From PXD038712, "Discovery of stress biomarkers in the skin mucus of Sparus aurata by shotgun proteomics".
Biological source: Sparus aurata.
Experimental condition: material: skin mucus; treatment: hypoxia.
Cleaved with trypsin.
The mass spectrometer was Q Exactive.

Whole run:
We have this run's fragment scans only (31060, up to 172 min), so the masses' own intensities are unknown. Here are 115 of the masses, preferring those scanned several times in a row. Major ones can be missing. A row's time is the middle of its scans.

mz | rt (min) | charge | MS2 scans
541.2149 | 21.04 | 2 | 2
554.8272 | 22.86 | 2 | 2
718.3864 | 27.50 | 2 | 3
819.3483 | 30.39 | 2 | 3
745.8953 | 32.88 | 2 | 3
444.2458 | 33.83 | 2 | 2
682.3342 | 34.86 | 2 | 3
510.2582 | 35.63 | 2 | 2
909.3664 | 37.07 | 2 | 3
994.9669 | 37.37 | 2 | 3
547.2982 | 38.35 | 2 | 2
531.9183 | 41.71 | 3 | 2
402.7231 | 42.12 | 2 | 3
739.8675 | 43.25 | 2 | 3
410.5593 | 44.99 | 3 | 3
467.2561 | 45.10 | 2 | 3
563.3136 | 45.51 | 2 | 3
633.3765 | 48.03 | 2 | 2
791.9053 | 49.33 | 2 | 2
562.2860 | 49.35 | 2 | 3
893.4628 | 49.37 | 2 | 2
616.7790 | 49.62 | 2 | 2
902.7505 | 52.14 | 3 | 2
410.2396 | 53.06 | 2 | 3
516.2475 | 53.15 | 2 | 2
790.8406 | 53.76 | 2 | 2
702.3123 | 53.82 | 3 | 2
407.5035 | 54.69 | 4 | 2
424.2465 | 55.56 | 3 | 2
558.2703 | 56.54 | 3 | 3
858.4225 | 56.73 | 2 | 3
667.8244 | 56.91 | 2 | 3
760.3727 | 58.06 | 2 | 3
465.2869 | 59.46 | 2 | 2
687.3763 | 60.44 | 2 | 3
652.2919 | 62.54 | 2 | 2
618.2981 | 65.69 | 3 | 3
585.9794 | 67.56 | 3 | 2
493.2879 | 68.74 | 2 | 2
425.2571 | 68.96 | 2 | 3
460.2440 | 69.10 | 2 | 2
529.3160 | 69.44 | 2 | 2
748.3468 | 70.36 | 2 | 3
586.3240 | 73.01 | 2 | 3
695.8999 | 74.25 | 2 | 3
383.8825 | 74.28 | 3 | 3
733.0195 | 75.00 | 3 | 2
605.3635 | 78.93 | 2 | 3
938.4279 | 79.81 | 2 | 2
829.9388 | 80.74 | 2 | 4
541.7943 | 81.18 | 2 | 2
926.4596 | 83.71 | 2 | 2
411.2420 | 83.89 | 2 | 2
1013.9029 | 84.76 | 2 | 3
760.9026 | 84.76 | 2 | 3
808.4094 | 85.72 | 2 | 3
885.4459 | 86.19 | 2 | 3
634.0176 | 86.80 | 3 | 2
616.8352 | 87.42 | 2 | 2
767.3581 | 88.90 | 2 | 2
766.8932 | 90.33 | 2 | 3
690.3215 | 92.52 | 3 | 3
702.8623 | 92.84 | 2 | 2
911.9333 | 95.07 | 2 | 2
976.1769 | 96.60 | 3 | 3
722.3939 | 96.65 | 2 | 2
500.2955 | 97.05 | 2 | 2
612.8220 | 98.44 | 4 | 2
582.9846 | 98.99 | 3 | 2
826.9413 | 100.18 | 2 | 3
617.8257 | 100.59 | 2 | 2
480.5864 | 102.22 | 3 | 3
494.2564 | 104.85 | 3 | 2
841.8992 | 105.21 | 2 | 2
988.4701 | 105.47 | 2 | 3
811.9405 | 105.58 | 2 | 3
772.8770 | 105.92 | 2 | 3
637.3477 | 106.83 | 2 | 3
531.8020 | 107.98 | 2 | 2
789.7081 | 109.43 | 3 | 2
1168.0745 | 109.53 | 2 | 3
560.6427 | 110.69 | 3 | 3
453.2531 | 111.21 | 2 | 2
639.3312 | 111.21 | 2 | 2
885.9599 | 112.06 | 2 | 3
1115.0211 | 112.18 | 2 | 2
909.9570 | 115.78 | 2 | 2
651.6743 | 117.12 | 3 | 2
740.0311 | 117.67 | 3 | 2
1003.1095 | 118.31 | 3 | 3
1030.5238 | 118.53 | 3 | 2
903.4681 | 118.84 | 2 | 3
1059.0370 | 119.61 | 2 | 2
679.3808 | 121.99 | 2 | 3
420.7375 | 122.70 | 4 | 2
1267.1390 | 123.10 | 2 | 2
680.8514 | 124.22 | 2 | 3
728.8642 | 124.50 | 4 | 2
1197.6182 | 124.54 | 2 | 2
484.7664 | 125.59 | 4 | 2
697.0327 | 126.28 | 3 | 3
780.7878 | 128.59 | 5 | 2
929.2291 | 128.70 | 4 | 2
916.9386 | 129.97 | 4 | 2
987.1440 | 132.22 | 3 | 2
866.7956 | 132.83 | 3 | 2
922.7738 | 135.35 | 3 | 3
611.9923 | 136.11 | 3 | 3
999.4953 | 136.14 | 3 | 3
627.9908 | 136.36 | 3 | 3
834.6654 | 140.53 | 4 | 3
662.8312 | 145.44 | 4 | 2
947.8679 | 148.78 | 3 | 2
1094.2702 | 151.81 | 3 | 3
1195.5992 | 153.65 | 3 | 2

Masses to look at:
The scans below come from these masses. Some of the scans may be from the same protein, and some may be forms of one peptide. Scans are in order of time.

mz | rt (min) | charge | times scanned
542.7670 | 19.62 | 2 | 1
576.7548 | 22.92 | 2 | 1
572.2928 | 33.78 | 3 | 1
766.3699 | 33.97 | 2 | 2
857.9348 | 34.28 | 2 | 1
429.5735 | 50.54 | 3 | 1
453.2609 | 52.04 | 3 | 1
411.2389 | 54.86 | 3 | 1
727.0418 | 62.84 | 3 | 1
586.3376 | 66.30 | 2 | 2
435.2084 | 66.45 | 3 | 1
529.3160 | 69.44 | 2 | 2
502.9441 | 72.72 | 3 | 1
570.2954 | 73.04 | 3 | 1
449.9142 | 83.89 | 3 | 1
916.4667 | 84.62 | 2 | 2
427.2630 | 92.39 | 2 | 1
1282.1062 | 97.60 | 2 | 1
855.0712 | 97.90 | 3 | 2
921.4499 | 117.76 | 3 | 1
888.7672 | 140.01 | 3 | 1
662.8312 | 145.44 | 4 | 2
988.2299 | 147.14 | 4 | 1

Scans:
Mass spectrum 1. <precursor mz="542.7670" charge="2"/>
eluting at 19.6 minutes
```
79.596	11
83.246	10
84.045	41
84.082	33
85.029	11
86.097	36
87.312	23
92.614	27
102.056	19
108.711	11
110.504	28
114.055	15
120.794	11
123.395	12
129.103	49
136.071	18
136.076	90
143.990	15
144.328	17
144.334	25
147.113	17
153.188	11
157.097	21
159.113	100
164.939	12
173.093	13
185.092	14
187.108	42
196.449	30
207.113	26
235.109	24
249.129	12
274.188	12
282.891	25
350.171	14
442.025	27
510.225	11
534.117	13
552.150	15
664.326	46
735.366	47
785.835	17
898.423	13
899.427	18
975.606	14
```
Ions assigned: 147.113 is y1+ +K | 664.326 is y8+ | 735.366 is y9+ +A | 898.423 is y10+ +Y | 187.108 is b2+ +SV | 350.171 is b3+ +Y | 129.103 is y1-H2O+ | 159.113 is a2+ | 84.082 is K-NH3 immonium | 136.076 is Y immonium
Candidates: {"SVYAGSGGTGTK": "90%"}

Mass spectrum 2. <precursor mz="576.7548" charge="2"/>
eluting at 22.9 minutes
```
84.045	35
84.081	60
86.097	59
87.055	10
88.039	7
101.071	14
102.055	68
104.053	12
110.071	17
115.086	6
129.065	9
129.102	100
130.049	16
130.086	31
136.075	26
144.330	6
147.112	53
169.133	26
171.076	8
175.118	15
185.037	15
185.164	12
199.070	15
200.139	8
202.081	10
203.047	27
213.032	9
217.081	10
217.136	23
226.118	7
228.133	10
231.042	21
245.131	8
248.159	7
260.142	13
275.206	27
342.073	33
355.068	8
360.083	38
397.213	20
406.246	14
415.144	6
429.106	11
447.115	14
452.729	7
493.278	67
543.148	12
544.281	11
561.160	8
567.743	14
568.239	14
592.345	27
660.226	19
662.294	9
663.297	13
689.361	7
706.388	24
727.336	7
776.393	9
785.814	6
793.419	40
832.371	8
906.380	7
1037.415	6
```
Ions assigned: 147.112 is y1+ +K | 275.206 is y2+ +K | 406.246 is y3+ +M | 493.278 is y4+ +S | 592.345 is y5+ +V | 706.388 is y6+ +N | 793.419 is y7+ +S | 397.213 is y7++ | 231.042 is b2+ +C(+39.99)S | 360.083 is b3+ +E | 447.115 is b4+ +S | 561.160 is b5+ +N | 660.226 is b6+ +V | 129.102 is y1-H2O+ | 130.086 is y1-NH3+ | 689.361 is y6-NH3+ | 776.393 is y7-NH3+ | 452.729 is y8-H2O++ | 213.032 is b2-H2O+ | 342.073 is b3-H2O+ | 429.106 is b4-H2O+ | 543.148 is b5-H2O+ | 203.047 is a2+ | 567.743 is precursor-H2O++ | 568.239 is precursor-NH3++ | 199.070 is internal SE-H2O | 202.081 is internal SN | 217.081 is internal SE | 260.142 is internal MK | 84.045 is E-H2O immonium | 84.081 is K-NH3 immonium | 87.055 is N immonium | 102.055 is E immonium | 104.053 is M immonium
Candidates: {"C(+39.99)SESNVSMKK": "75%"}

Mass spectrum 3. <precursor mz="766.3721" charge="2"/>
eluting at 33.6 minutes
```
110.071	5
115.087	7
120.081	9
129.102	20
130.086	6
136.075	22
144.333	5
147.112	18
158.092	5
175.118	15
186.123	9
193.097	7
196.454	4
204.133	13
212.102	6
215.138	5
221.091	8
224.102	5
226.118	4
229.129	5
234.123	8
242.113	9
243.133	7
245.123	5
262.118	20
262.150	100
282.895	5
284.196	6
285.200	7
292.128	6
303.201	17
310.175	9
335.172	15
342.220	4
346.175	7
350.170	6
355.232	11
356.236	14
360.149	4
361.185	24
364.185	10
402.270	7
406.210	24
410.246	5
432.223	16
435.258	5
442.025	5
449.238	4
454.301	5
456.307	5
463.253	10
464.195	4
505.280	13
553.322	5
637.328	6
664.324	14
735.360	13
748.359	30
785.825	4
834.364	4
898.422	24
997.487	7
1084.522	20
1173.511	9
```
Compared with scan 1, the neutral mass is about 447.21 Da heavier. The peaks in common include scan 1's y1+, y8+, y9+ and y10+.
Ions assigned: 147.112 is y1+ +K | 463.253 is y5+ | 664.324 is y8+ +GSG | 735.360 is y9+ +A | 898.422 is y10+ +Y | 997.487 is y11+ +V | 1084.522 is y12+ +S | 221.091 is b2+ +GY | 292.128 is b3+ +A | 129.102 is y1-H2O+ | 130.086 is y1-NH3+ | 193.097 is a2+ | 350.170 is internal SVY | 136.075 is Y immonium
Candidates: {"GYARSVYAGSGGTGTK": "90%"}

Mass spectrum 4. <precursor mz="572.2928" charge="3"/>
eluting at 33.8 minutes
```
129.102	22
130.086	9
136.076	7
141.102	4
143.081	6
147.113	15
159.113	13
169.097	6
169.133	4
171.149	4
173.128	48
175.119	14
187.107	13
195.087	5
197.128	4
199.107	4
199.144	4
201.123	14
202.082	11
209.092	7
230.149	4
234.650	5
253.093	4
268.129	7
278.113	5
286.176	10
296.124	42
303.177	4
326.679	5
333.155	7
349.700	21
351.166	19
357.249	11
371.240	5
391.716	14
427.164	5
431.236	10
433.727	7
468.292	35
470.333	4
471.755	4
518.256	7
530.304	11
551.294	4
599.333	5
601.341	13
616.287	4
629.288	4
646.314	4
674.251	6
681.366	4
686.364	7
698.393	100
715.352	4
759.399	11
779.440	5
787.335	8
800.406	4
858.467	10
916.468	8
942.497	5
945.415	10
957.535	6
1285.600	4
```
Ions assigned: 175.119 is y1+ +R | 371.240 is y3+ +PV | 468.292 is y4+ +P | 234.650 is y4++ | 599.333 is y5+ +M | 686.364 is y6+ +S | 800.406 is y7+ +N | 1285.600 is y11+ | 201.123 is b2+ +TV | 173.128 is a2+
Candidates: {"TVTKPVC(+57.02)ENSMPPVR": "99%"}

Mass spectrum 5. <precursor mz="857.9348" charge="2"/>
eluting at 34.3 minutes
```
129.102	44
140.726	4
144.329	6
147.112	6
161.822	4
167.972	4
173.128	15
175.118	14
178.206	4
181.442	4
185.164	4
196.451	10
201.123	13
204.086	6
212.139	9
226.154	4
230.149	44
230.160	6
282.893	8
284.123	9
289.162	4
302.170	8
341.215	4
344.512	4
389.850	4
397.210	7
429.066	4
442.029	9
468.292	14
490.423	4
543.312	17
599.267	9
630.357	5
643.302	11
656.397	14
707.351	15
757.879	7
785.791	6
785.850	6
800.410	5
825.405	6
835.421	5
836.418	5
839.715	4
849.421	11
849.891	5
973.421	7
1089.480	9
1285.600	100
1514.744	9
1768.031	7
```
The same neutral mass as scan 4, in a different charge state. Shared peaks include that scan's b2+, y1+, y4+, y7+ and y11+.
Ions assigned: 175.118 is y1+ +R | 468.292 is y4+ +PPV | 800.410 is y7+ +NSM | 1089.480 is y9+ +C(+57.02)E | 1285.600 is y11+ +PV | 643.302 is y11++ | 707.351 is y12++ +K | 1514.744 is y13+ +T | 757.879 is y13++ | 201.123 is b2+ +TV | 302.170 is b3+ +T | 173.128 is a2+ | 849.421 is precursor-NH3++ | 212.139 is internal TK-H2O | 226.154 is internal KP | 230.149 is internal TK
Candidates: {"TVTKPVC(+57.02)ENSMPPVR": "99%"}

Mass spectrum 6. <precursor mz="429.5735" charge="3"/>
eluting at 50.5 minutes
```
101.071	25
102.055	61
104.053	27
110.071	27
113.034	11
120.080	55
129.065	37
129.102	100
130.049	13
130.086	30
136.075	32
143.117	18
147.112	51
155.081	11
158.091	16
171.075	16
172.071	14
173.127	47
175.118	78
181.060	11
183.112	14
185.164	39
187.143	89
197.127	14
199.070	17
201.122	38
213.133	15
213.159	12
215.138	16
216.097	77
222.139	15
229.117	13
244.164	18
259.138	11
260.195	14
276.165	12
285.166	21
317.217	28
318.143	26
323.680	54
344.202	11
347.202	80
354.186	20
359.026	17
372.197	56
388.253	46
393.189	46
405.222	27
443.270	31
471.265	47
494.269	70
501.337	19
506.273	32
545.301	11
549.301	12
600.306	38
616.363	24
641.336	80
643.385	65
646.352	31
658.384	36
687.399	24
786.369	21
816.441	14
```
Ions assigned: 147.112 is y1+ +K | 260.195 is y2+ +L | 317.217 is y3+ +G | 388.253 is y4+ +A | 501.337 is y5+ +I | 616.363 is y6+ +D | 687.399 is y7+ +A | 344.202 is y7++ | 816.441 is y8+ +E | 285.166 is b2+ +RQ | 372.197 is b3+ +S | 471.265 is b4+ +V | 600.306 is b5+ +E | 786.369 is b7+ +AD | 129.102 is y1-H2O+ | 130.086 is y1-NH3+ | 354.186 is b3-H2O+ | 443.270 is a4+ | 101.071 is Q immonium | 102.055 is E immonium
Candidates: {"RQSVEADIAGLK": "99%"}

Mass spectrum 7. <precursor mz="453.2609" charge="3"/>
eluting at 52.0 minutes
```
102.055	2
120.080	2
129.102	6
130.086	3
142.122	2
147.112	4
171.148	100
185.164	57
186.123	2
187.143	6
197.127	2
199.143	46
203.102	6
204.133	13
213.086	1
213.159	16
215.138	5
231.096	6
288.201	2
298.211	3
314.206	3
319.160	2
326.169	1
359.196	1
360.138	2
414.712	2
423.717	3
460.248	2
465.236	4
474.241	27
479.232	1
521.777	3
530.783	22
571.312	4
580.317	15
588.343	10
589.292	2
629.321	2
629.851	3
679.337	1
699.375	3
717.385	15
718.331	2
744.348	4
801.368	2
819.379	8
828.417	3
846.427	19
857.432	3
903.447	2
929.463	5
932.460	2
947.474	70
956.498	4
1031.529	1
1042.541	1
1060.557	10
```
Ions assigned: 147.112 is y1+ +K | 204.133 is y2+ +G | 319.160 is y3+ +N(+0.98) | 588.343 is y5+ +LR | 717.385 is y6+ +E | 359.196 is y6++ | 846.427 is y7+ +E | 423.717 is y7++ | 947.474 is y8+ +T | 474.241 is y8++ | 1060.557 is y9+ +I | 530.783 is y9++ | 580.317 is y10++ +V | 629.851 is y11++ +V | 199.143 is b2+ +VV | 298.211 is b3+ +V | 129.102 is y1-H2O+ | 130.086 is y1-NH3+ | 186.123 is y2-H2O+ | 571.312 is y5-NH3+ | 699.375 is y6-H2O+ | 828.417 is y7-H2O+ | 414.712 is y7-H2O++ | 929.463 is y8-H2O+ | 465.236 is y8-H2O++ | 1042.541 is y9-H2O+ | 521.777 is y9-H2O++ | 171.148 is a2+ | 185.164 is internal VI-CO | 187.143 is internal IT-CO | 197.127 is internal IT-H2O | 203.102 is internal TE-CO | 213.086 is internal TE-H2O | 213.159 is internal VI | 215.138 is internal IT | 231.096 is internal TE | 314.206 is internal VIT | 360.138 is internal TEE | 102.055 is E immonium
Candidates: {"VVVITEELRN(+0.98)GK": "99%"}

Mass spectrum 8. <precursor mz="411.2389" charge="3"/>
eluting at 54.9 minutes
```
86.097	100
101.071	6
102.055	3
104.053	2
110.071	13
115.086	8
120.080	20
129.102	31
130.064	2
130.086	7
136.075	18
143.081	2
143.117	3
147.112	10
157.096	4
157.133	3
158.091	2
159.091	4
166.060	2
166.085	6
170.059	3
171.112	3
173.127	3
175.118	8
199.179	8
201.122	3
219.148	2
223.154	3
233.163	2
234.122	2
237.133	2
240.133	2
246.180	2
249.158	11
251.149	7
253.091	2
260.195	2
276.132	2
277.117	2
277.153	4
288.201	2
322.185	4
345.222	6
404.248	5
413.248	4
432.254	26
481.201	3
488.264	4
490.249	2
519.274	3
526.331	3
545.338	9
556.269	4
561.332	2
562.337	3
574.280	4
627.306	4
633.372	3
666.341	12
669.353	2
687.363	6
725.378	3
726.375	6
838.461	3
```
Ions assigned: 175.118 is y1+ +R | 288.201 is y2+ +L | 345.222 is y3+ +G | 432.254 is y4+ +S | 545.338 is y5+ +L | 574.280 is b5+ | 687.363 is b6+ +L | 158.091 is y1-NH3+ | 240.133 is b2-NH3+ | 120.080 is b2-H2O++ | 556.269 is b5-H2O+ | 669.353 is b6-H2O+ | 143.117 is internal GL-CO | 171.112 is internal GL | 173.127 is internal SL-CO | 201.122 is internal SL | 86.097 is L/I immonium | 101.071 is Q immonium | 102.055 is E immonium
Candidates: {"KQTESLLSGLR": "99%"}

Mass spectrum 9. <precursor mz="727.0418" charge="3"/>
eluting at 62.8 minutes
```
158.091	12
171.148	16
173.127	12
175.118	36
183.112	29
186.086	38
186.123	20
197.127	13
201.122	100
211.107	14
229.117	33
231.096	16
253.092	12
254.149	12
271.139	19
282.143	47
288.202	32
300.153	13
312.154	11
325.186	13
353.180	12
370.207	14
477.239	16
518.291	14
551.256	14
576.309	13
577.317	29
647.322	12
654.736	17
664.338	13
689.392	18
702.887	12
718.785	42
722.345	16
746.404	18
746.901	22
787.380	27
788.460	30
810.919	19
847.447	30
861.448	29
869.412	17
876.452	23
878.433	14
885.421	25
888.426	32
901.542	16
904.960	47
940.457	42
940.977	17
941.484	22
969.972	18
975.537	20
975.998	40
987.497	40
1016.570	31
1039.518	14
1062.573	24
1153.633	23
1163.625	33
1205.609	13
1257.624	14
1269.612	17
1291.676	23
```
Ions assigned: 175.118 is y1+ +R | 288.202 is y2+ +I | 518.291 is y4+ +TE | 847.447 is y7+ +SEI | 975.537 is y8+ +K | 1062.573 is y9+ +S | 1163.625 is y10+ +T | 1291.676 is y11+ +Q | 702.887 is y12++ +L | 746.404 is y13++ +S | 810.919 is y14++ +E | 861.448 is y15++ +T | 904.960 is y16++ +S | 975.998 is y18++ +AA | 229.117 is b2+ +EV | 300.153 is b3+ +A | 888.426 is b9+ | 158.091 is y1-NH3+ | 211.107 is b2-H2O+ | 282.143 is b3-H2O+ | 353.180 is b4-H2O+ | 201.122 is a2+ | 231.096 is internal TE | 746.901 is y13++ 13C
Candidates: {"EVAASTESLQTSKSEITEIR": "99%"}

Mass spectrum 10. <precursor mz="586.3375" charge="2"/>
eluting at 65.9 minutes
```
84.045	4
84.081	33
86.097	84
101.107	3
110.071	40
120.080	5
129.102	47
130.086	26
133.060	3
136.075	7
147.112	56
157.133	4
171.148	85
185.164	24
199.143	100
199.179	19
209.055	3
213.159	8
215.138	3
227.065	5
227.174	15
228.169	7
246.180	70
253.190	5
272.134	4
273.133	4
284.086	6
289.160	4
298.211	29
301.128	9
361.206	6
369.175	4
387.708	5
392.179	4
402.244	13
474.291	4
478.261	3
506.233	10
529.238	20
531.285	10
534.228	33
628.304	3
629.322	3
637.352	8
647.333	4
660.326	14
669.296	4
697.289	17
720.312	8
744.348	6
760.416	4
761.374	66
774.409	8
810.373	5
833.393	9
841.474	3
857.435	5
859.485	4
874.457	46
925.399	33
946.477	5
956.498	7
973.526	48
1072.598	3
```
Relative to scan 7, the neutral mass is about 186.10 Da lighter. The peaks in common include scan 7's b2+ and b3+. Shifted by that mass: scan 7's y3+ to 133.060 (y1+ here), y5+ to 402.244 (y3+ here), y6+ to 531.285 (y4+ here), y7+ to 660.326 (y5+ here), y8+ to 761.374 (y6+ here).
Ions assigned: 133.060 is y1+ +N | 289.160 is y2+ +R | 402.244 is y3+ +L | 531.285 is y4+ +E | 660.326 is y5+ +E | 761.374 is y6+ +T | 874.457 is y7+ +I | 973.526 is y8+ +V | 1072.598 is y9+ +V | 199.143 is b2+ +VV | 298.211 is b3+ +V | 272.134 is y2-NH3+ | 744.348 is y6-NH3+ | 857.435 is y7-NH3+ | 956.498 is y8-NH3+ | 478.261 is y8-H2O++ | 171.148 is a2+ | 185.164 is internal VI-CO | 213.159 is internal VI | 215.138 is internal IT | 84.045 is E-H2O immonium | 86.097 is L/I immonium
Candidates: {"VVVITEELRN": "99%"}

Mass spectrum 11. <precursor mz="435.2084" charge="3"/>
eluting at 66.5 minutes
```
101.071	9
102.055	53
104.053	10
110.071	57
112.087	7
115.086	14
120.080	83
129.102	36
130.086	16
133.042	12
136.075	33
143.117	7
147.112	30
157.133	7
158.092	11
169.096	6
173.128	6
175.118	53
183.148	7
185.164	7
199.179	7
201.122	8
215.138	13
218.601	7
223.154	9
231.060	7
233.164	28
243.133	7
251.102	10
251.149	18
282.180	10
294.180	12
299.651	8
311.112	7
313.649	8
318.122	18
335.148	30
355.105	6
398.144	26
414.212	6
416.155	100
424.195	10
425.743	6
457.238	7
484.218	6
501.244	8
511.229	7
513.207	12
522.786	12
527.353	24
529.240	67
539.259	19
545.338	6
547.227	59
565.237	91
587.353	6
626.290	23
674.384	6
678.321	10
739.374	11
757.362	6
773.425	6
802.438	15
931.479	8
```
Ions assigned: 175.118 is y1+ +R | 335.148 is y2+ +C(+57.02) | 218.601 is y3++ +T | 565.237 is y4+ +E | 678.321 is y5+ +L | 416.155 is b3+ +DYH | 529.240 is b4+ +L | 626.290 is b5+ +P | 313.649 is b5++ | 739.374 is b6+ +L | 158.092 is y1-NH3+ | 318.122 is y2-NH3+ | 547.227 is y4-H2O+ | 757.362 is y6-H2O+ | 398.144 is b3-H2O+ | 511.229 is b4-H2O+ | 251.102 is a2+ | 501.244 is a4+ | 215.138 is internal LE-CO | 223.154 is internal HL-CO | 243.133 is internal LE | 251.149 is internal HL | 414.212 is internal YHL | 102.055 is E immonium | 110.071 is H immonium | 112.087 is R-NH3 immonium | 133.042 is C(cam) immonium | 136.075 is Y immonium
Candidates: {"DYHLPLETC(+57.02)R": "99%"}

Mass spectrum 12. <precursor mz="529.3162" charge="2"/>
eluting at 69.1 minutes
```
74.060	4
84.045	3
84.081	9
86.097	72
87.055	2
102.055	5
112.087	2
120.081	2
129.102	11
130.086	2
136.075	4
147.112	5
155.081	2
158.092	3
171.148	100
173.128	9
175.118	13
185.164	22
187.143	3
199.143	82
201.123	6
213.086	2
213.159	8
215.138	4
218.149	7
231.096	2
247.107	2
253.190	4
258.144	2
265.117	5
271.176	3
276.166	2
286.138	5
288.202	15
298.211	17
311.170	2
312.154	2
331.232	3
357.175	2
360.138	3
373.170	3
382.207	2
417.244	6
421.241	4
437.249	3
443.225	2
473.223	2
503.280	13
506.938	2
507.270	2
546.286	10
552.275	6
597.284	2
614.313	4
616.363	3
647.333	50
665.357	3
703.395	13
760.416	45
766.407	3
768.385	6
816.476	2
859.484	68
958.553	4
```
Relative to scan 10, this peptide measures about 114.04 Da lighter. The peaks in common include that scan's b2+ and b3+. Moved by the same mass: that scan's y2+ to 175.118 (y1+ here), y3+ to 288.202 (y2+ here), y4+ to 417.244 (y3+ here), y5+ to 546.286 (y4+ here), y6+ to 647.333 (y5+ here).
Ions assigned: 175.118 is y1+ +R | 288.202 is y2+ +L | 417.244 is y3+ +E | 546.286 is y4+ +E | 647.333 is y5+ +T | 760.416 is y6+ +I | 859.484 is y7+ +V | 958.553 is y8+ +V | 199.143 is b2+ +VV | 298.211 is b3+ +V | 158.092 is y1-NH3+ | 271.176 is y2-NH3+ | 421.241 is y7-H2O++ | 171.148 is a2+ | 185.164 is internal VI-CO | 187.143 is internal IT-CO | 213.086 is internal TE-H2O | 213.159 is internal VI | 215.138 is internal IT | 231.096 is internal TE | 360.138 is internal TEE | 473.223 is internal ITEE | 74.060 is T immonium | 84.045 is E-H2O immonium | 86.097 is L/I immonium | 102.055 is E immonium | 112.087 is R-NH3 immonium
Candidates: {"VVVITEELR": "99%"}
Apparently also in the isolation window: IKEENPGISIGDIAK (3+, m/z 528.63): 147.112 is y1+ | 218.149 is y2+ | 331.232 is y3+ | 503.280 is y5+ | 614.313 is b5+ | 616.363 is y6+ | 703.395 is y7+ | 768.385 is b7+ | 816.476 is y8+

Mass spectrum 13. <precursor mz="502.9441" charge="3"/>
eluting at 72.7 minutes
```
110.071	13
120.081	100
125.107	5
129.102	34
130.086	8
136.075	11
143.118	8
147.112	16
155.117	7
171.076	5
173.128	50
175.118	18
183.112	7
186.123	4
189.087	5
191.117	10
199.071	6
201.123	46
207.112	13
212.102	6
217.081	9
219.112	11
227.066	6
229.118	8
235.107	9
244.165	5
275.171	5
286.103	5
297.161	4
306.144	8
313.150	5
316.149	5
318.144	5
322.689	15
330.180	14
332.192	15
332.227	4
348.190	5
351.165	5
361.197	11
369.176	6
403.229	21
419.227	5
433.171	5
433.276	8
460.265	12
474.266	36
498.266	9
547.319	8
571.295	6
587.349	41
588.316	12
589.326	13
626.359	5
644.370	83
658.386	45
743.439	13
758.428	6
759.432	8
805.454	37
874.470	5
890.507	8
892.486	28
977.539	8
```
Ions assigned: 147.112 is y1+ +K | 332.227 is y3+ +GK | 433.276 is y4+ +T | 547.319 is y5+ +N | 644.370 is y6+ +P | 322.689 is y6++ | 743.439 is y7+ +V | 890.507 is y8+ +F | 977.539 is y9+ +S | 201.123 is b2+ +LS | 129.102 is y1-H2O+ | 130.086 is y1-NH3+ | 626.359 is y6-H2O+ | 183.112 is b2-H2O+ | 173.128 is a2+ | 171.076 is internal TS-H2O | 186.123 is internal GK | 189.087 is internal TS | 199.071 is internal DT-H2O | 207.112 is internal SF-CO | 212.102 is internal PN | 217.081 is internal DT | 229.118 is internal LD | 235.107 is internal SF | 313.150 is internal PNT | 316.149 is internal SLD | 498.266 is internal PNTGK | 120.081 is F immonium
Candidates: {"LSLDTSFVPNTGKK": "99%"}

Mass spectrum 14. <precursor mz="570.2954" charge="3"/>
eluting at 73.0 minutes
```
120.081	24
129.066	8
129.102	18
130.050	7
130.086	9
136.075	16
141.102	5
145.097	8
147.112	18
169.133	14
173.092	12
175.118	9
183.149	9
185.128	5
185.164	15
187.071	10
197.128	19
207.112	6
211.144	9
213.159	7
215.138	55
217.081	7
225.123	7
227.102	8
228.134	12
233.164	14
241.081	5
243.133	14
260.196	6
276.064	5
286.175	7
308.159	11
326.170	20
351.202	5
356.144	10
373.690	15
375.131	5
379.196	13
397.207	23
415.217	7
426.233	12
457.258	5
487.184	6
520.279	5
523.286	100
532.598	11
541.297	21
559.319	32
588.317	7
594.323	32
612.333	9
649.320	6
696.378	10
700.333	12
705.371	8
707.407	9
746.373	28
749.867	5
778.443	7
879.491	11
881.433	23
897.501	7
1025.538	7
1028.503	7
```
Ions assigned: 175.118 is y1+ +R | 559.319 is y5+ | 696.378 is y6+ +H | 1025.538 is y9+ +SLE | 700.333 is y12++ +C(+57.02)DV | 749.867 is y13++ +V | 532.598 is y14+++ +P | 211.144 is b2+ +LP | 183.149 is a2+
Candidates: {"LPVC(+57.02)DVSLEHPSISR": "90%"}

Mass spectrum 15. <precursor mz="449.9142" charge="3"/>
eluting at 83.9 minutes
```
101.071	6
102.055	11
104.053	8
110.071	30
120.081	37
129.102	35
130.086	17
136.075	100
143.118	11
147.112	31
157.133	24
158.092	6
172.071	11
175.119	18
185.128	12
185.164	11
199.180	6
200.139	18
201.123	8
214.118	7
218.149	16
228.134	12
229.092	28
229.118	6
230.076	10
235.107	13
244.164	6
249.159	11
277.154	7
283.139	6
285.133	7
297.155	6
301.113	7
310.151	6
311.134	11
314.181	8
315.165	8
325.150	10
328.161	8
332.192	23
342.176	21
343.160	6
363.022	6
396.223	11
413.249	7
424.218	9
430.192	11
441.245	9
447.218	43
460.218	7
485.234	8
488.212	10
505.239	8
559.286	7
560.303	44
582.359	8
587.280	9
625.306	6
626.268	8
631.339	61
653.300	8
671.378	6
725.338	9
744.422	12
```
Ions assigned: 147.112 is y1+ +K | 218.149 is y2+ +A | 332.192 is y3+ +N | 447.218 is y4+ +D | 560.303 is y5+ +I | 631.339 is y6+ +A | 744.422 is y7+ +L | 214.118 is b2+ +VN | 328.161 is b4+ +GG | 441.245 is b5+ +I | 129.102 is y1-H2O+ | 130.086 is y1-NH3+ | 200.139 is y2-H2O+ | 201.123 is y2-NH3+ | 314.181 is y3-H2O+ | 315.165 is y3-NH3+ | 430.192 is y4-NH3+ | 310.151 is b4-H2O+ | 311.134 is b4-NH3+ | 424.218 is b5-NH3+ | 587.280 is b6-NH3+ | 413.249 is a5+ | 157.133 is internal LA-CO | 172.071 is internal NG | 185.128 is internal LA | 228.134 is internal GGI | 229.092 is internal NGG | 229.118 is internal ID | 230.076 is internal DN | 249.159 is internal IY-CO | 277.154 is internal IY | 301.113 is internal DNA | 342.176 is internal NGGI | 343.160 is internal IDN | 136.075 is Y immonium
Candidates: {"VNGGIYLAIDNAK": "99%"}

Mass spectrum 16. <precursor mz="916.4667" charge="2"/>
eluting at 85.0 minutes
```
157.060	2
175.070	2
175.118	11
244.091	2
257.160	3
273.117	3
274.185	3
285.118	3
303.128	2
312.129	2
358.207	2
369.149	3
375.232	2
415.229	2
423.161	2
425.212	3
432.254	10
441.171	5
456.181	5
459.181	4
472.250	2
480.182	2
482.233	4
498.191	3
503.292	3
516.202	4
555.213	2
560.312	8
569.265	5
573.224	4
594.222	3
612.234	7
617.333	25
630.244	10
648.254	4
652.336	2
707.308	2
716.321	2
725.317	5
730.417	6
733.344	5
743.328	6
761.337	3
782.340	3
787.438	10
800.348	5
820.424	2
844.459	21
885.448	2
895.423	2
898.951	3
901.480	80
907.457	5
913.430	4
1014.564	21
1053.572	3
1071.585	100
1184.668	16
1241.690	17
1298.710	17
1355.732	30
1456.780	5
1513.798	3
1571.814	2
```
Ions assigned: 175.118 is y1+ +R | 274.185 is y2+ +V | 375.232 is y3+ +T | 432.254 is y4+ +G | 503.292 is y5+ +A | 560.312 is y6+ +G | 617.333 is y7+ +G | 730.417 is y8+ +L | 787.438 is y9+ +G | 844.459 is y10+ +G | 901.480 is y11+ +G | 1014.564 is y12+ +L | 1071.585 is y13+ +G | 1184.668 is y14+ +I | 1241.690 is y15+ +G | 1298.710 is y16+ +G | 1355.732 is y17+ +G | 1456.780 is y18+ +T | 1513.798 is y19+ +G | 175.070 is b2+ +SS | 648.254 is b9+ | 761.337 is b10+ +I | 257.160 is y2-NH3+ | 358.207 is y3-NH3+ | 415.229 is y4-NH3+ | 1053.572 is y13-H2O+ | 820.424 is y21-H2O++ | 157.060 is b2-H2O+ | 244.091 is b3-H2O+ | 459.181 is b6-H2O+ | 516.202 is b7-H2O+ | 573.224 is b8-H2O+ | 630.244 is b9-H2O+ | 743.328 is b10-H2O+ | 800.348 is b11-H2O+ | 913.430 is b12-H2O+ | 733.344 is a10+ | 907.457 is precursor-H2O++ | 273.117 is internal GGTG | 303.128 is internal SGGT
Candidates: {"SSSGGTGGGIGLGGGLGGAGTVR": "99%"}

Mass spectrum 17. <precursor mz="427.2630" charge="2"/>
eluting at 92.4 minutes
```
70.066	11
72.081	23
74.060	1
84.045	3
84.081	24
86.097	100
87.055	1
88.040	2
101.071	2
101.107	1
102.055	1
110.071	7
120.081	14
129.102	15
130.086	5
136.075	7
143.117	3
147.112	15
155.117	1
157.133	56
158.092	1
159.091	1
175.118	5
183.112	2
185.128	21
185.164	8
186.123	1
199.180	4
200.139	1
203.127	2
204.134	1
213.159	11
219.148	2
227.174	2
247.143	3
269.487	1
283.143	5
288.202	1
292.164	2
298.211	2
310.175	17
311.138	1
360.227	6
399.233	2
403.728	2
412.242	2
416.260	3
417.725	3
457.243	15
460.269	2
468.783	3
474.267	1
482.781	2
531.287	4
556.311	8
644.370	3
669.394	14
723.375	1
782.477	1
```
Ions assigned: 147.112 is y1+ +K | 310.175 is y2+ +Y | 457.243 is y3+ +F | 556.311 is y4+ +V | 669.394 is y5+ +L | 782.477 is y6+ +L | 185.128 is b2+ +AL | 298.211 is b3+ +L | 129.102 is y1-H2O+ | 130.086 is y1-NH3+ | 292.164 is y2-H2O+ | 157.133 is a2+ | 185.164 is internal LV-CO | 199.180 is internal LL-CO | 213.159 is internal LV | 219.148 is internal VF-CO | 227.174 is internal LL | 247.143 is internal VF | 283.143 is internal FY-CO | 311.138 is internal FY | 360.227 is internal LVF | 72.081 is V immonium | 84.081 is K-NH3 immonium | 86.097 is L/I immonium | 101.107 is K immonium | 120.081 is F immonium | 136.075 is Y immonium
Candidates: {"ALLVFYK": "99%"}

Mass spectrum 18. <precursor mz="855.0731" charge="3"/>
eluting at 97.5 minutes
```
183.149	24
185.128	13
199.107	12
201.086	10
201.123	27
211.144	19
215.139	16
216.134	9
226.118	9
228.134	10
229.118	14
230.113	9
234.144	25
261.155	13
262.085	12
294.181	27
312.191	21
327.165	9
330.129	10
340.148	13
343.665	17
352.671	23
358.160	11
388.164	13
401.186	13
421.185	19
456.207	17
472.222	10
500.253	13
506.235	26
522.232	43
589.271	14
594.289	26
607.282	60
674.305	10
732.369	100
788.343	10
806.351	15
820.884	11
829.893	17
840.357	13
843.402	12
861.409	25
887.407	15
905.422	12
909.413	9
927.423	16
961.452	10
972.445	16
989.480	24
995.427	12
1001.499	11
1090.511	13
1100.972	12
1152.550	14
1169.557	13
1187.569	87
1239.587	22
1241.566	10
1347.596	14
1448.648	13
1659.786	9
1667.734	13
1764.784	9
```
Ions assigned: 261.155 is y2+ +NK | 421.185 is y3+ +C(+57.02) | 522.232 is y4+ +T | 732.369 is y6+ +PI | 861.409 is y7+ +E | 989.480 is y8+ +Q | 1090.511 is y9+ +T | 1187.569 is y10+ +P | 594.289 is y10++ | 1347.596 is y11+ +C(+57.02) | 674.305 is y11++ | 1448.648 is y12+ +T | 829.893 is y14++ +PL | 201.123 is b2+ +VT | 806.351 is b7+ | 905.422 is b8+ +V | 843.402 is y7-H2O+ | 972.445 is y8-NH3+ | 1169.557 is y10-H2O+ | 820.884 is y14-H2O++ | 401.186 is b4-H2O+ | 500.253 is b5-H2O+ | 788.343 is b7-H2O+ | 887.407 is b8-H2O+ | 183.149 is internal PL-CO | 199.107 is internal PT | 211.144 is internal PL | 215.139 is internal LT | 228.134 is internal VQ | 230.113 is internal TQ | 262.085 is internal TC(+57.02) | 294.181 is internal PLT-H2O | 312.191 is internal PLT | 327.165 is internal PTQ | 388.164 is internal VQC(+57.02) | 456.207 is internal PTQE | 472.222 is internal PLTC(+57.02)
Candidates: {"VTMSVQC(+57.02)VPLTC(+57.02)PTQEPITC(+57.02)NK": "99%"}
Apparently also in the isolation window: RSFDTPPPPMDEGHDFYQTISK (3+, m/z 855.72): 234.144 is y2+ | 506.235 is b4+ | 607.282 is b5+ | 1241.566 is b11+ | 1667.734 is y14+ | 1764.784 is y15+

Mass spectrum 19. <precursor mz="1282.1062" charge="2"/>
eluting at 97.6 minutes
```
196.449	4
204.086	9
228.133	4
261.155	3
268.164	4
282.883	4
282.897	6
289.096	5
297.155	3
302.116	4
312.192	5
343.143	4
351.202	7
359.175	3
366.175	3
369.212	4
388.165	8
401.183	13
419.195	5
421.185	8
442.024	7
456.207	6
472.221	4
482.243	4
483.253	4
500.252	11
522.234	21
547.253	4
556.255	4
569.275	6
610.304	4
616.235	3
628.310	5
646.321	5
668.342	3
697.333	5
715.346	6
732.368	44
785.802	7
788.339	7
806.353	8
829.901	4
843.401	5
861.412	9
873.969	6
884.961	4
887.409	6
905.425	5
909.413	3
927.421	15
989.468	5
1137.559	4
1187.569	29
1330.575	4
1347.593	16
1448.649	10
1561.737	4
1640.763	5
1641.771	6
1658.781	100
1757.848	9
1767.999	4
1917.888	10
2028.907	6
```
The same neutral mass as scan 18, at another charge and at about the same time. The peaks in common include that scan's y4+, y6+, y7+, y8+, y10+, y11+, y12+ and y14++.
Ions assigned: 261.155 is y2+ +NK | 421.185 is y3+ +C(+57.02) | 522.234 is y4+ +T | 732.368 is y6+ +PI | 861.412 is y7+ +E | 989.468 is y8+ +Q | 1187.569 is y10+ +PT | 1347.593 is y11+ +C(+57.02) | 1448.649 is y12+ +T | 1561.737 is y13+ +L | 1658.781 is y14+ +P | 829.901 is y14++ | 1757.848 is y15+ +V | 1917.888 is y16+ +C(+57.02) | 419.195 is b4+ | 646.321 is b6+ +VQ | 806.353 is b7+ +C(+57.02) | 905.425 is b8+ +V | 715.346 is y6-NH3+ | 843.401 is y7-H2O+ | 1330.575 is y11-NH3+ | 1640.763 is y14-H2O+ | 1641.771 is y14-NH3+ | 2028.907 is y17-NH3+ | 401.183 is b4-H2O+ | 500.252 is b5-H2O+ | 628.310 is b6-H2O+ | 788.339 is b7-H2O+ | 887.409 is b8-H2O+ | 228.133 is internal VQ | 289.096 is internal QC(+57.02) | 312.192 is internal PLT | 388.165 is internal VQC(+57.02) | 456.207 is internal PTQE | 472.221 is internal PLTC(+57.02) | 569.275 is internal PLTC(+57.02)P
Candidates: {"VTMSVQC(+57.02)VPLTC(+57.02)PTQEPITC(+57.02)NK": "99%"}

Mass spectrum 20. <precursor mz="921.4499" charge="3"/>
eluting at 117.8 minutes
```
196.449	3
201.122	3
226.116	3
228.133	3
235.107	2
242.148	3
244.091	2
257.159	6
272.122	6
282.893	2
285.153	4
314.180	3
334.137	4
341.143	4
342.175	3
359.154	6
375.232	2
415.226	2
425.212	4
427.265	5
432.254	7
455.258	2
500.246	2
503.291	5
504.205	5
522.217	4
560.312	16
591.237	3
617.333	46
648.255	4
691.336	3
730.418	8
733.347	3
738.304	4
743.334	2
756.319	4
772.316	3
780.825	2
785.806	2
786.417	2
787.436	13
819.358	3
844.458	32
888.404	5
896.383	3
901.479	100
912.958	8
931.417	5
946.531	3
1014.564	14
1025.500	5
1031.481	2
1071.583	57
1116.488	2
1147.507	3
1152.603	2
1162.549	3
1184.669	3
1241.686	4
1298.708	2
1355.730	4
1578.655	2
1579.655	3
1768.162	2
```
Ions assigned: 375.232 is y3+ +TVR | 432.254 is y4+ +G | 503.291 is y5+ +A | 560.312 is y6+ +G | 617.333 is y7+ +G | 730.418 is y8+ +L | 787.436 is y9+ +G | 844.458 is y10+ +G | 901.479 is y11+ +G | 1014.564 is y12+ +L | 1071.583 is y13+ +G | 1184.669 is y14+ +I | 1241.686 is y15+ +G | 1298.708 is y16+ +G | 1355.730 is y17+ +G | 257.159 is y2-NH3+ | 415.226 is y4-NH3+ | 272.122 is b3-H2O+ | 359.154 is b4-H2O+ | 522.217 is b5-H2O+ | 756.319 is b7-H2O+ | 780.825 is b17-NH3++ | 201.122 is internal TV | 228.133 is internal GGI | 235.107 is internal SF | 285.153 is internal GGGI
Candidates: {"TSTSYSFRSSSGGTGGGIGLGGGLGGAGTVR isolated at M+1": "99%"}

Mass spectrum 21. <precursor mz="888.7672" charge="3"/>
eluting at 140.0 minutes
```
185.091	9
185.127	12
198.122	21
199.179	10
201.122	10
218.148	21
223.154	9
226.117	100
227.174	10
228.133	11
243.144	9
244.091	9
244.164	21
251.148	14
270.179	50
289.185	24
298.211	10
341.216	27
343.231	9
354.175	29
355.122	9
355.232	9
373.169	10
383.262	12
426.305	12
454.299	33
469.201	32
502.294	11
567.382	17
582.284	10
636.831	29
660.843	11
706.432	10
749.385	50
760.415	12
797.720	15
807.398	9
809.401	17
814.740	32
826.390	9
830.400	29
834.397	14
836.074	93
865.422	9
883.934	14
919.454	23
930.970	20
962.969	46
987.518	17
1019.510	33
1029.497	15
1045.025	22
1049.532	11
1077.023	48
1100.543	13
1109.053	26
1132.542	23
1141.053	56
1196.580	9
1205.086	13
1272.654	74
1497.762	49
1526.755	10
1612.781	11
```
Ions assigned: 218.148 is y2+ +AK | 289.185 is y3+ +A | 502.294 is y5+ +NV | 660.843 is y11++ | 834.397 is y14++ +M(+15.99)AE | 883.934 is y15++ +V | 919.454 is y16++ +A | 962.969 is y17++ +S | 1019.510 is y18++ +L | 1077.023 is y19++ +D | 1141.053 is y20++ +Q | 1205.086 is y21++ +Q | 836.074 is y22+++ +P | 807.398 is b15++ | 201.122 is y2-NH3+ | 930.970 is y17-CH4SO++ | 987.518 is y18-CH4SO++ | 1045.025 is y19-CH4SO++ | 1109.053 is y20-CH4SO++ | 1132.542 is y20-NH3++ | 228.133 is a3+ | 354.175 is internal PQQ | 469.201 is internal PQQD | 582.284 is internal PQQDL
Candidates: {"ASPQQDLSAVM(+15.99)AEIREQYENVAAK": "99%"}

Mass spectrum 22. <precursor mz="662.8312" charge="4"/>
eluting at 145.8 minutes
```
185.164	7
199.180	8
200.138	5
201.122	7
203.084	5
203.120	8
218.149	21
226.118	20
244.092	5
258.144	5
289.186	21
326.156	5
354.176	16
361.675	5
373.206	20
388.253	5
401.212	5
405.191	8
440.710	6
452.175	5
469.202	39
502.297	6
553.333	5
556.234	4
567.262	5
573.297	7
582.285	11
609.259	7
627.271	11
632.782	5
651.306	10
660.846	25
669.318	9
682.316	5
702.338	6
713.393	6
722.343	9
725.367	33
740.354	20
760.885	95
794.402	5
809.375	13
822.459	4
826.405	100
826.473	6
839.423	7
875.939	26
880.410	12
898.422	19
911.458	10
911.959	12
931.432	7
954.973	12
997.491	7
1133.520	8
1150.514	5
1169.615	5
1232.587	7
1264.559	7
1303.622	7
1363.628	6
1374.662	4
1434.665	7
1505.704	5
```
Relative to scan 21, the neutral mass is about 15.98 Da lighter. Recurring here: scan 21's y2+, y3+, y5+ and y11++. Shifted by that mass, divided by the ion's charge: scan 21's y14++ to 826.405, y15++ to 875.939, y16++ to 911.458, y17++ to 954.973.
Ions assigned: 218.149 is y2+ +AK | 289.186 is y3+ +A | 388.253 is y4+ +V | 502.297 is y5+ +N | 794.402 is y7+ +YE | 660.846 is y11++ | 725.367 is y12++ +E | 760.885 is y13++ +A | 826.405 is y14++ +M | 875.939 is y15++ +V | 911.458 is y16++ +A | 954.973 is y17++ +S | 627.271 is b6+ | 740.354 is b7+ +L | 898.422 is b9+ +SA | 997.491 is b10+ +V | 200.138 is y2-H2O+ | 201.122 is y2-NH3+ | 609.259 is b6-H2O+ | 722.343 is b7-H2O+ | 809.375 is b8-H2O+ | 880.410 is b9-H2O+ | 203.084 is internal MA | 226.118 is internal PQ | 244.092 is internal QD | 258.144 is internal SAV | 354.176 is internal PQQ | 469.202 is internal PQQD | 582.285 is internal PQQDL | 669.318 is internal PQQDLS | 911.959 is y16++ 13C
Candidates: {"ASPQQDLSAVMAEIREQYENVAAK": "99%"}

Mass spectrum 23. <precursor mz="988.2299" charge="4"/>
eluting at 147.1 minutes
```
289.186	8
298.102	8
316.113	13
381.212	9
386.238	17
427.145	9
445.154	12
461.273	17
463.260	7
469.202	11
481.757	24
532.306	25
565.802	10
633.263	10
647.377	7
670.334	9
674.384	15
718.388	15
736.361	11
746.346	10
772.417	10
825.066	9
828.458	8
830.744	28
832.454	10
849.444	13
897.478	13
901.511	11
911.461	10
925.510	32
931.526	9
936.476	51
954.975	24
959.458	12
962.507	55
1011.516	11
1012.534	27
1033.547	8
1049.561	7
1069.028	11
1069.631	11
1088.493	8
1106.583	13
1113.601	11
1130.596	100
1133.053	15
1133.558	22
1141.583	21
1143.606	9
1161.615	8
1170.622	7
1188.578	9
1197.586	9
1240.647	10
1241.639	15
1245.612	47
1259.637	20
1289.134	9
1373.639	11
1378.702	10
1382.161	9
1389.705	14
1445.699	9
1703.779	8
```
Against scan 22, the neutral mass is about 1301.59 Da heavier. Recurring here: that scan's y3+, y16++ and y17++.
Ions assigned: 289.186 is y3+ +AAK | 911.461 is y16++ | 954.975 is y17++ +S | 1011.516 is y18++ +L | 1069.028 is y19++ +D | 1133.053 is y20++ +Q | 1245.612 is y22++ +PQ | 830.744 is y22+++ | 1289.134 is y23++ +S | 1382.161 is y25++ +DA | 633.263 is b6+ | 746.346 is b7+ +I | 959.458 is b9+ +NV | 1088.493 is b10+ +E | 1373.639 is b13+ +VDA | 1188.578 is y21-NH3++ | 469.202 is internal PQQD | 1133.558 is y20++ 13C
Candidates: {"SQMTGQINVEVDASPQQDLSAVMAEIREQYENVAAK": "90%"}
Apparently also in the isolation window: YVASLLGGAVTEVEEGEEPAPFWASLGGK (3+, m/z 988.50): 461.273 is y5+ | 532.306 is y6+ | 647.377 is b6+ | 718.388 is y7+ | 832.454 is b9+ | 931.526 is b10+ | 962.507 is y9+ | 1033.547 is y10+ | 1130.596 is y11+ | 1161.615 is b12+ | 1259.637 is y12+ | 1445.699 is y14+ | 1703.779 is y16+

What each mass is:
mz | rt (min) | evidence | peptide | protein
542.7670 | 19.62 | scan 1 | SVYAGSGGTGTK | krt94 (or a close relative)
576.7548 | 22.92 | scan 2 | C(+39.99)SESNVSMKK (uncertain) | Mucin-2-like (A0A671WQB2), if the peptide is right
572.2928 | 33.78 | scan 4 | TVTKPVC(+57.02)ENSMPPVR | Mucin-2-like (A0A671WQB2)
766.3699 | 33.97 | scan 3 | GYARSVYAGSGGTGTK | krt94 (or a close relative)
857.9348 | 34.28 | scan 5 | TVTKPVC(+57.02)ENSMPPVR | Mucin-2-like (A0A671WQB2)
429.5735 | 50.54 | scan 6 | RQSVEADIAGLK | krt94 (or a close relative)
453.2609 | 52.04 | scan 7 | VVVITEELRN(+0.98)GK | krt94 (or a close relative)
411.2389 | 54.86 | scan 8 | KQTESLLSGLR | capn12
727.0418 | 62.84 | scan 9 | EVAASTESLQTSKSEITEIR | krt94 (or a close relative)
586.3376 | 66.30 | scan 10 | VVVITEELRN | krt94 (or a close relative)
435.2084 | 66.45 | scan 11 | DYHLPLETC(+57.02)R | capn12
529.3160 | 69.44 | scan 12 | VVVITEELR | krt94 (or a close relative)
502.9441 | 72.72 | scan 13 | LSLDTSFVPNTGKK | vdac3
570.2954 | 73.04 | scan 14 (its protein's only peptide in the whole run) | LPVC(+57.02)DVSLEHPSISR | slc4a1ap (rests on one peptide)
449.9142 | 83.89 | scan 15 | VNGGIYLAIDNAK | krt94 (or a close relative)
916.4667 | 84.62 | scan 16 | SSSGGTGGGIGLGGGLGGAGTVR | krt94 (or a close relative)
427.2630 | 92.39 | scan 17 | ALLVFYK | Mucin-2-like (A0A671WQB2)
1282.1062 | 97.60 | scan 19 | VTMSVQC(+57.02)VPLTC(+57.02)PTQEPITC(+57.02)NK | Mucin-2-like (A0A671WQB2)
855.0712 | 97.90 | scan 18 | VTMSVQC(+57.02)VPLTC(+57.02)PTQEPITC(+57.02)NK | Mucin-2-like (A0A671WQB2)
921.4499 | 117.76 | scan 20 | TSTSYSFRSSSGGTGGGIGLGGGLGGAGTVR isolated at M+1 | krt94 (or a close relative)
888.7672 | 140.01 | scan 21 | ASPQQDLSAVM(+15.99)AEIREQYENVAAK | krt94 (or a close relative)
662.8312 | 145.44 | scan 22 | ASPQQDLSAVMAEIREQYENVAAK | krt94 (or a close relative)
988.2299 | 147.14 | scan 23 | SQMTGQINVEVDASPQQDLSAVMAEIREQYENVAAK | krt94 (or a close relative)

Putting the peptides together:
- Scans 1, 3, 6, 7, 9, 10, 12, 15, 16, 20, 21, 22 and 23: 12 peptides of Keratin 15 (krt94, A0A671TYG0). These scans cover residues 5-35, 37-52, 181-193, 210-221, 261-296, 315-334 and 437-448 of its 457 residues.
- Scans 4, 5, 17, 18 and 19: 3 peptides of Mucin-2-like (A0A671WQB2). These scans cover residues 2190-2204, 2277-2283 and 2580-2601 of its 2935 residues. Scan 2 may belong here too.
- Scans 8 and 11: 2 peptides of Calpain 12 (capn12, A0A671VZW4). These scans cover residues 603-612 and 629-639 of its 733 residues.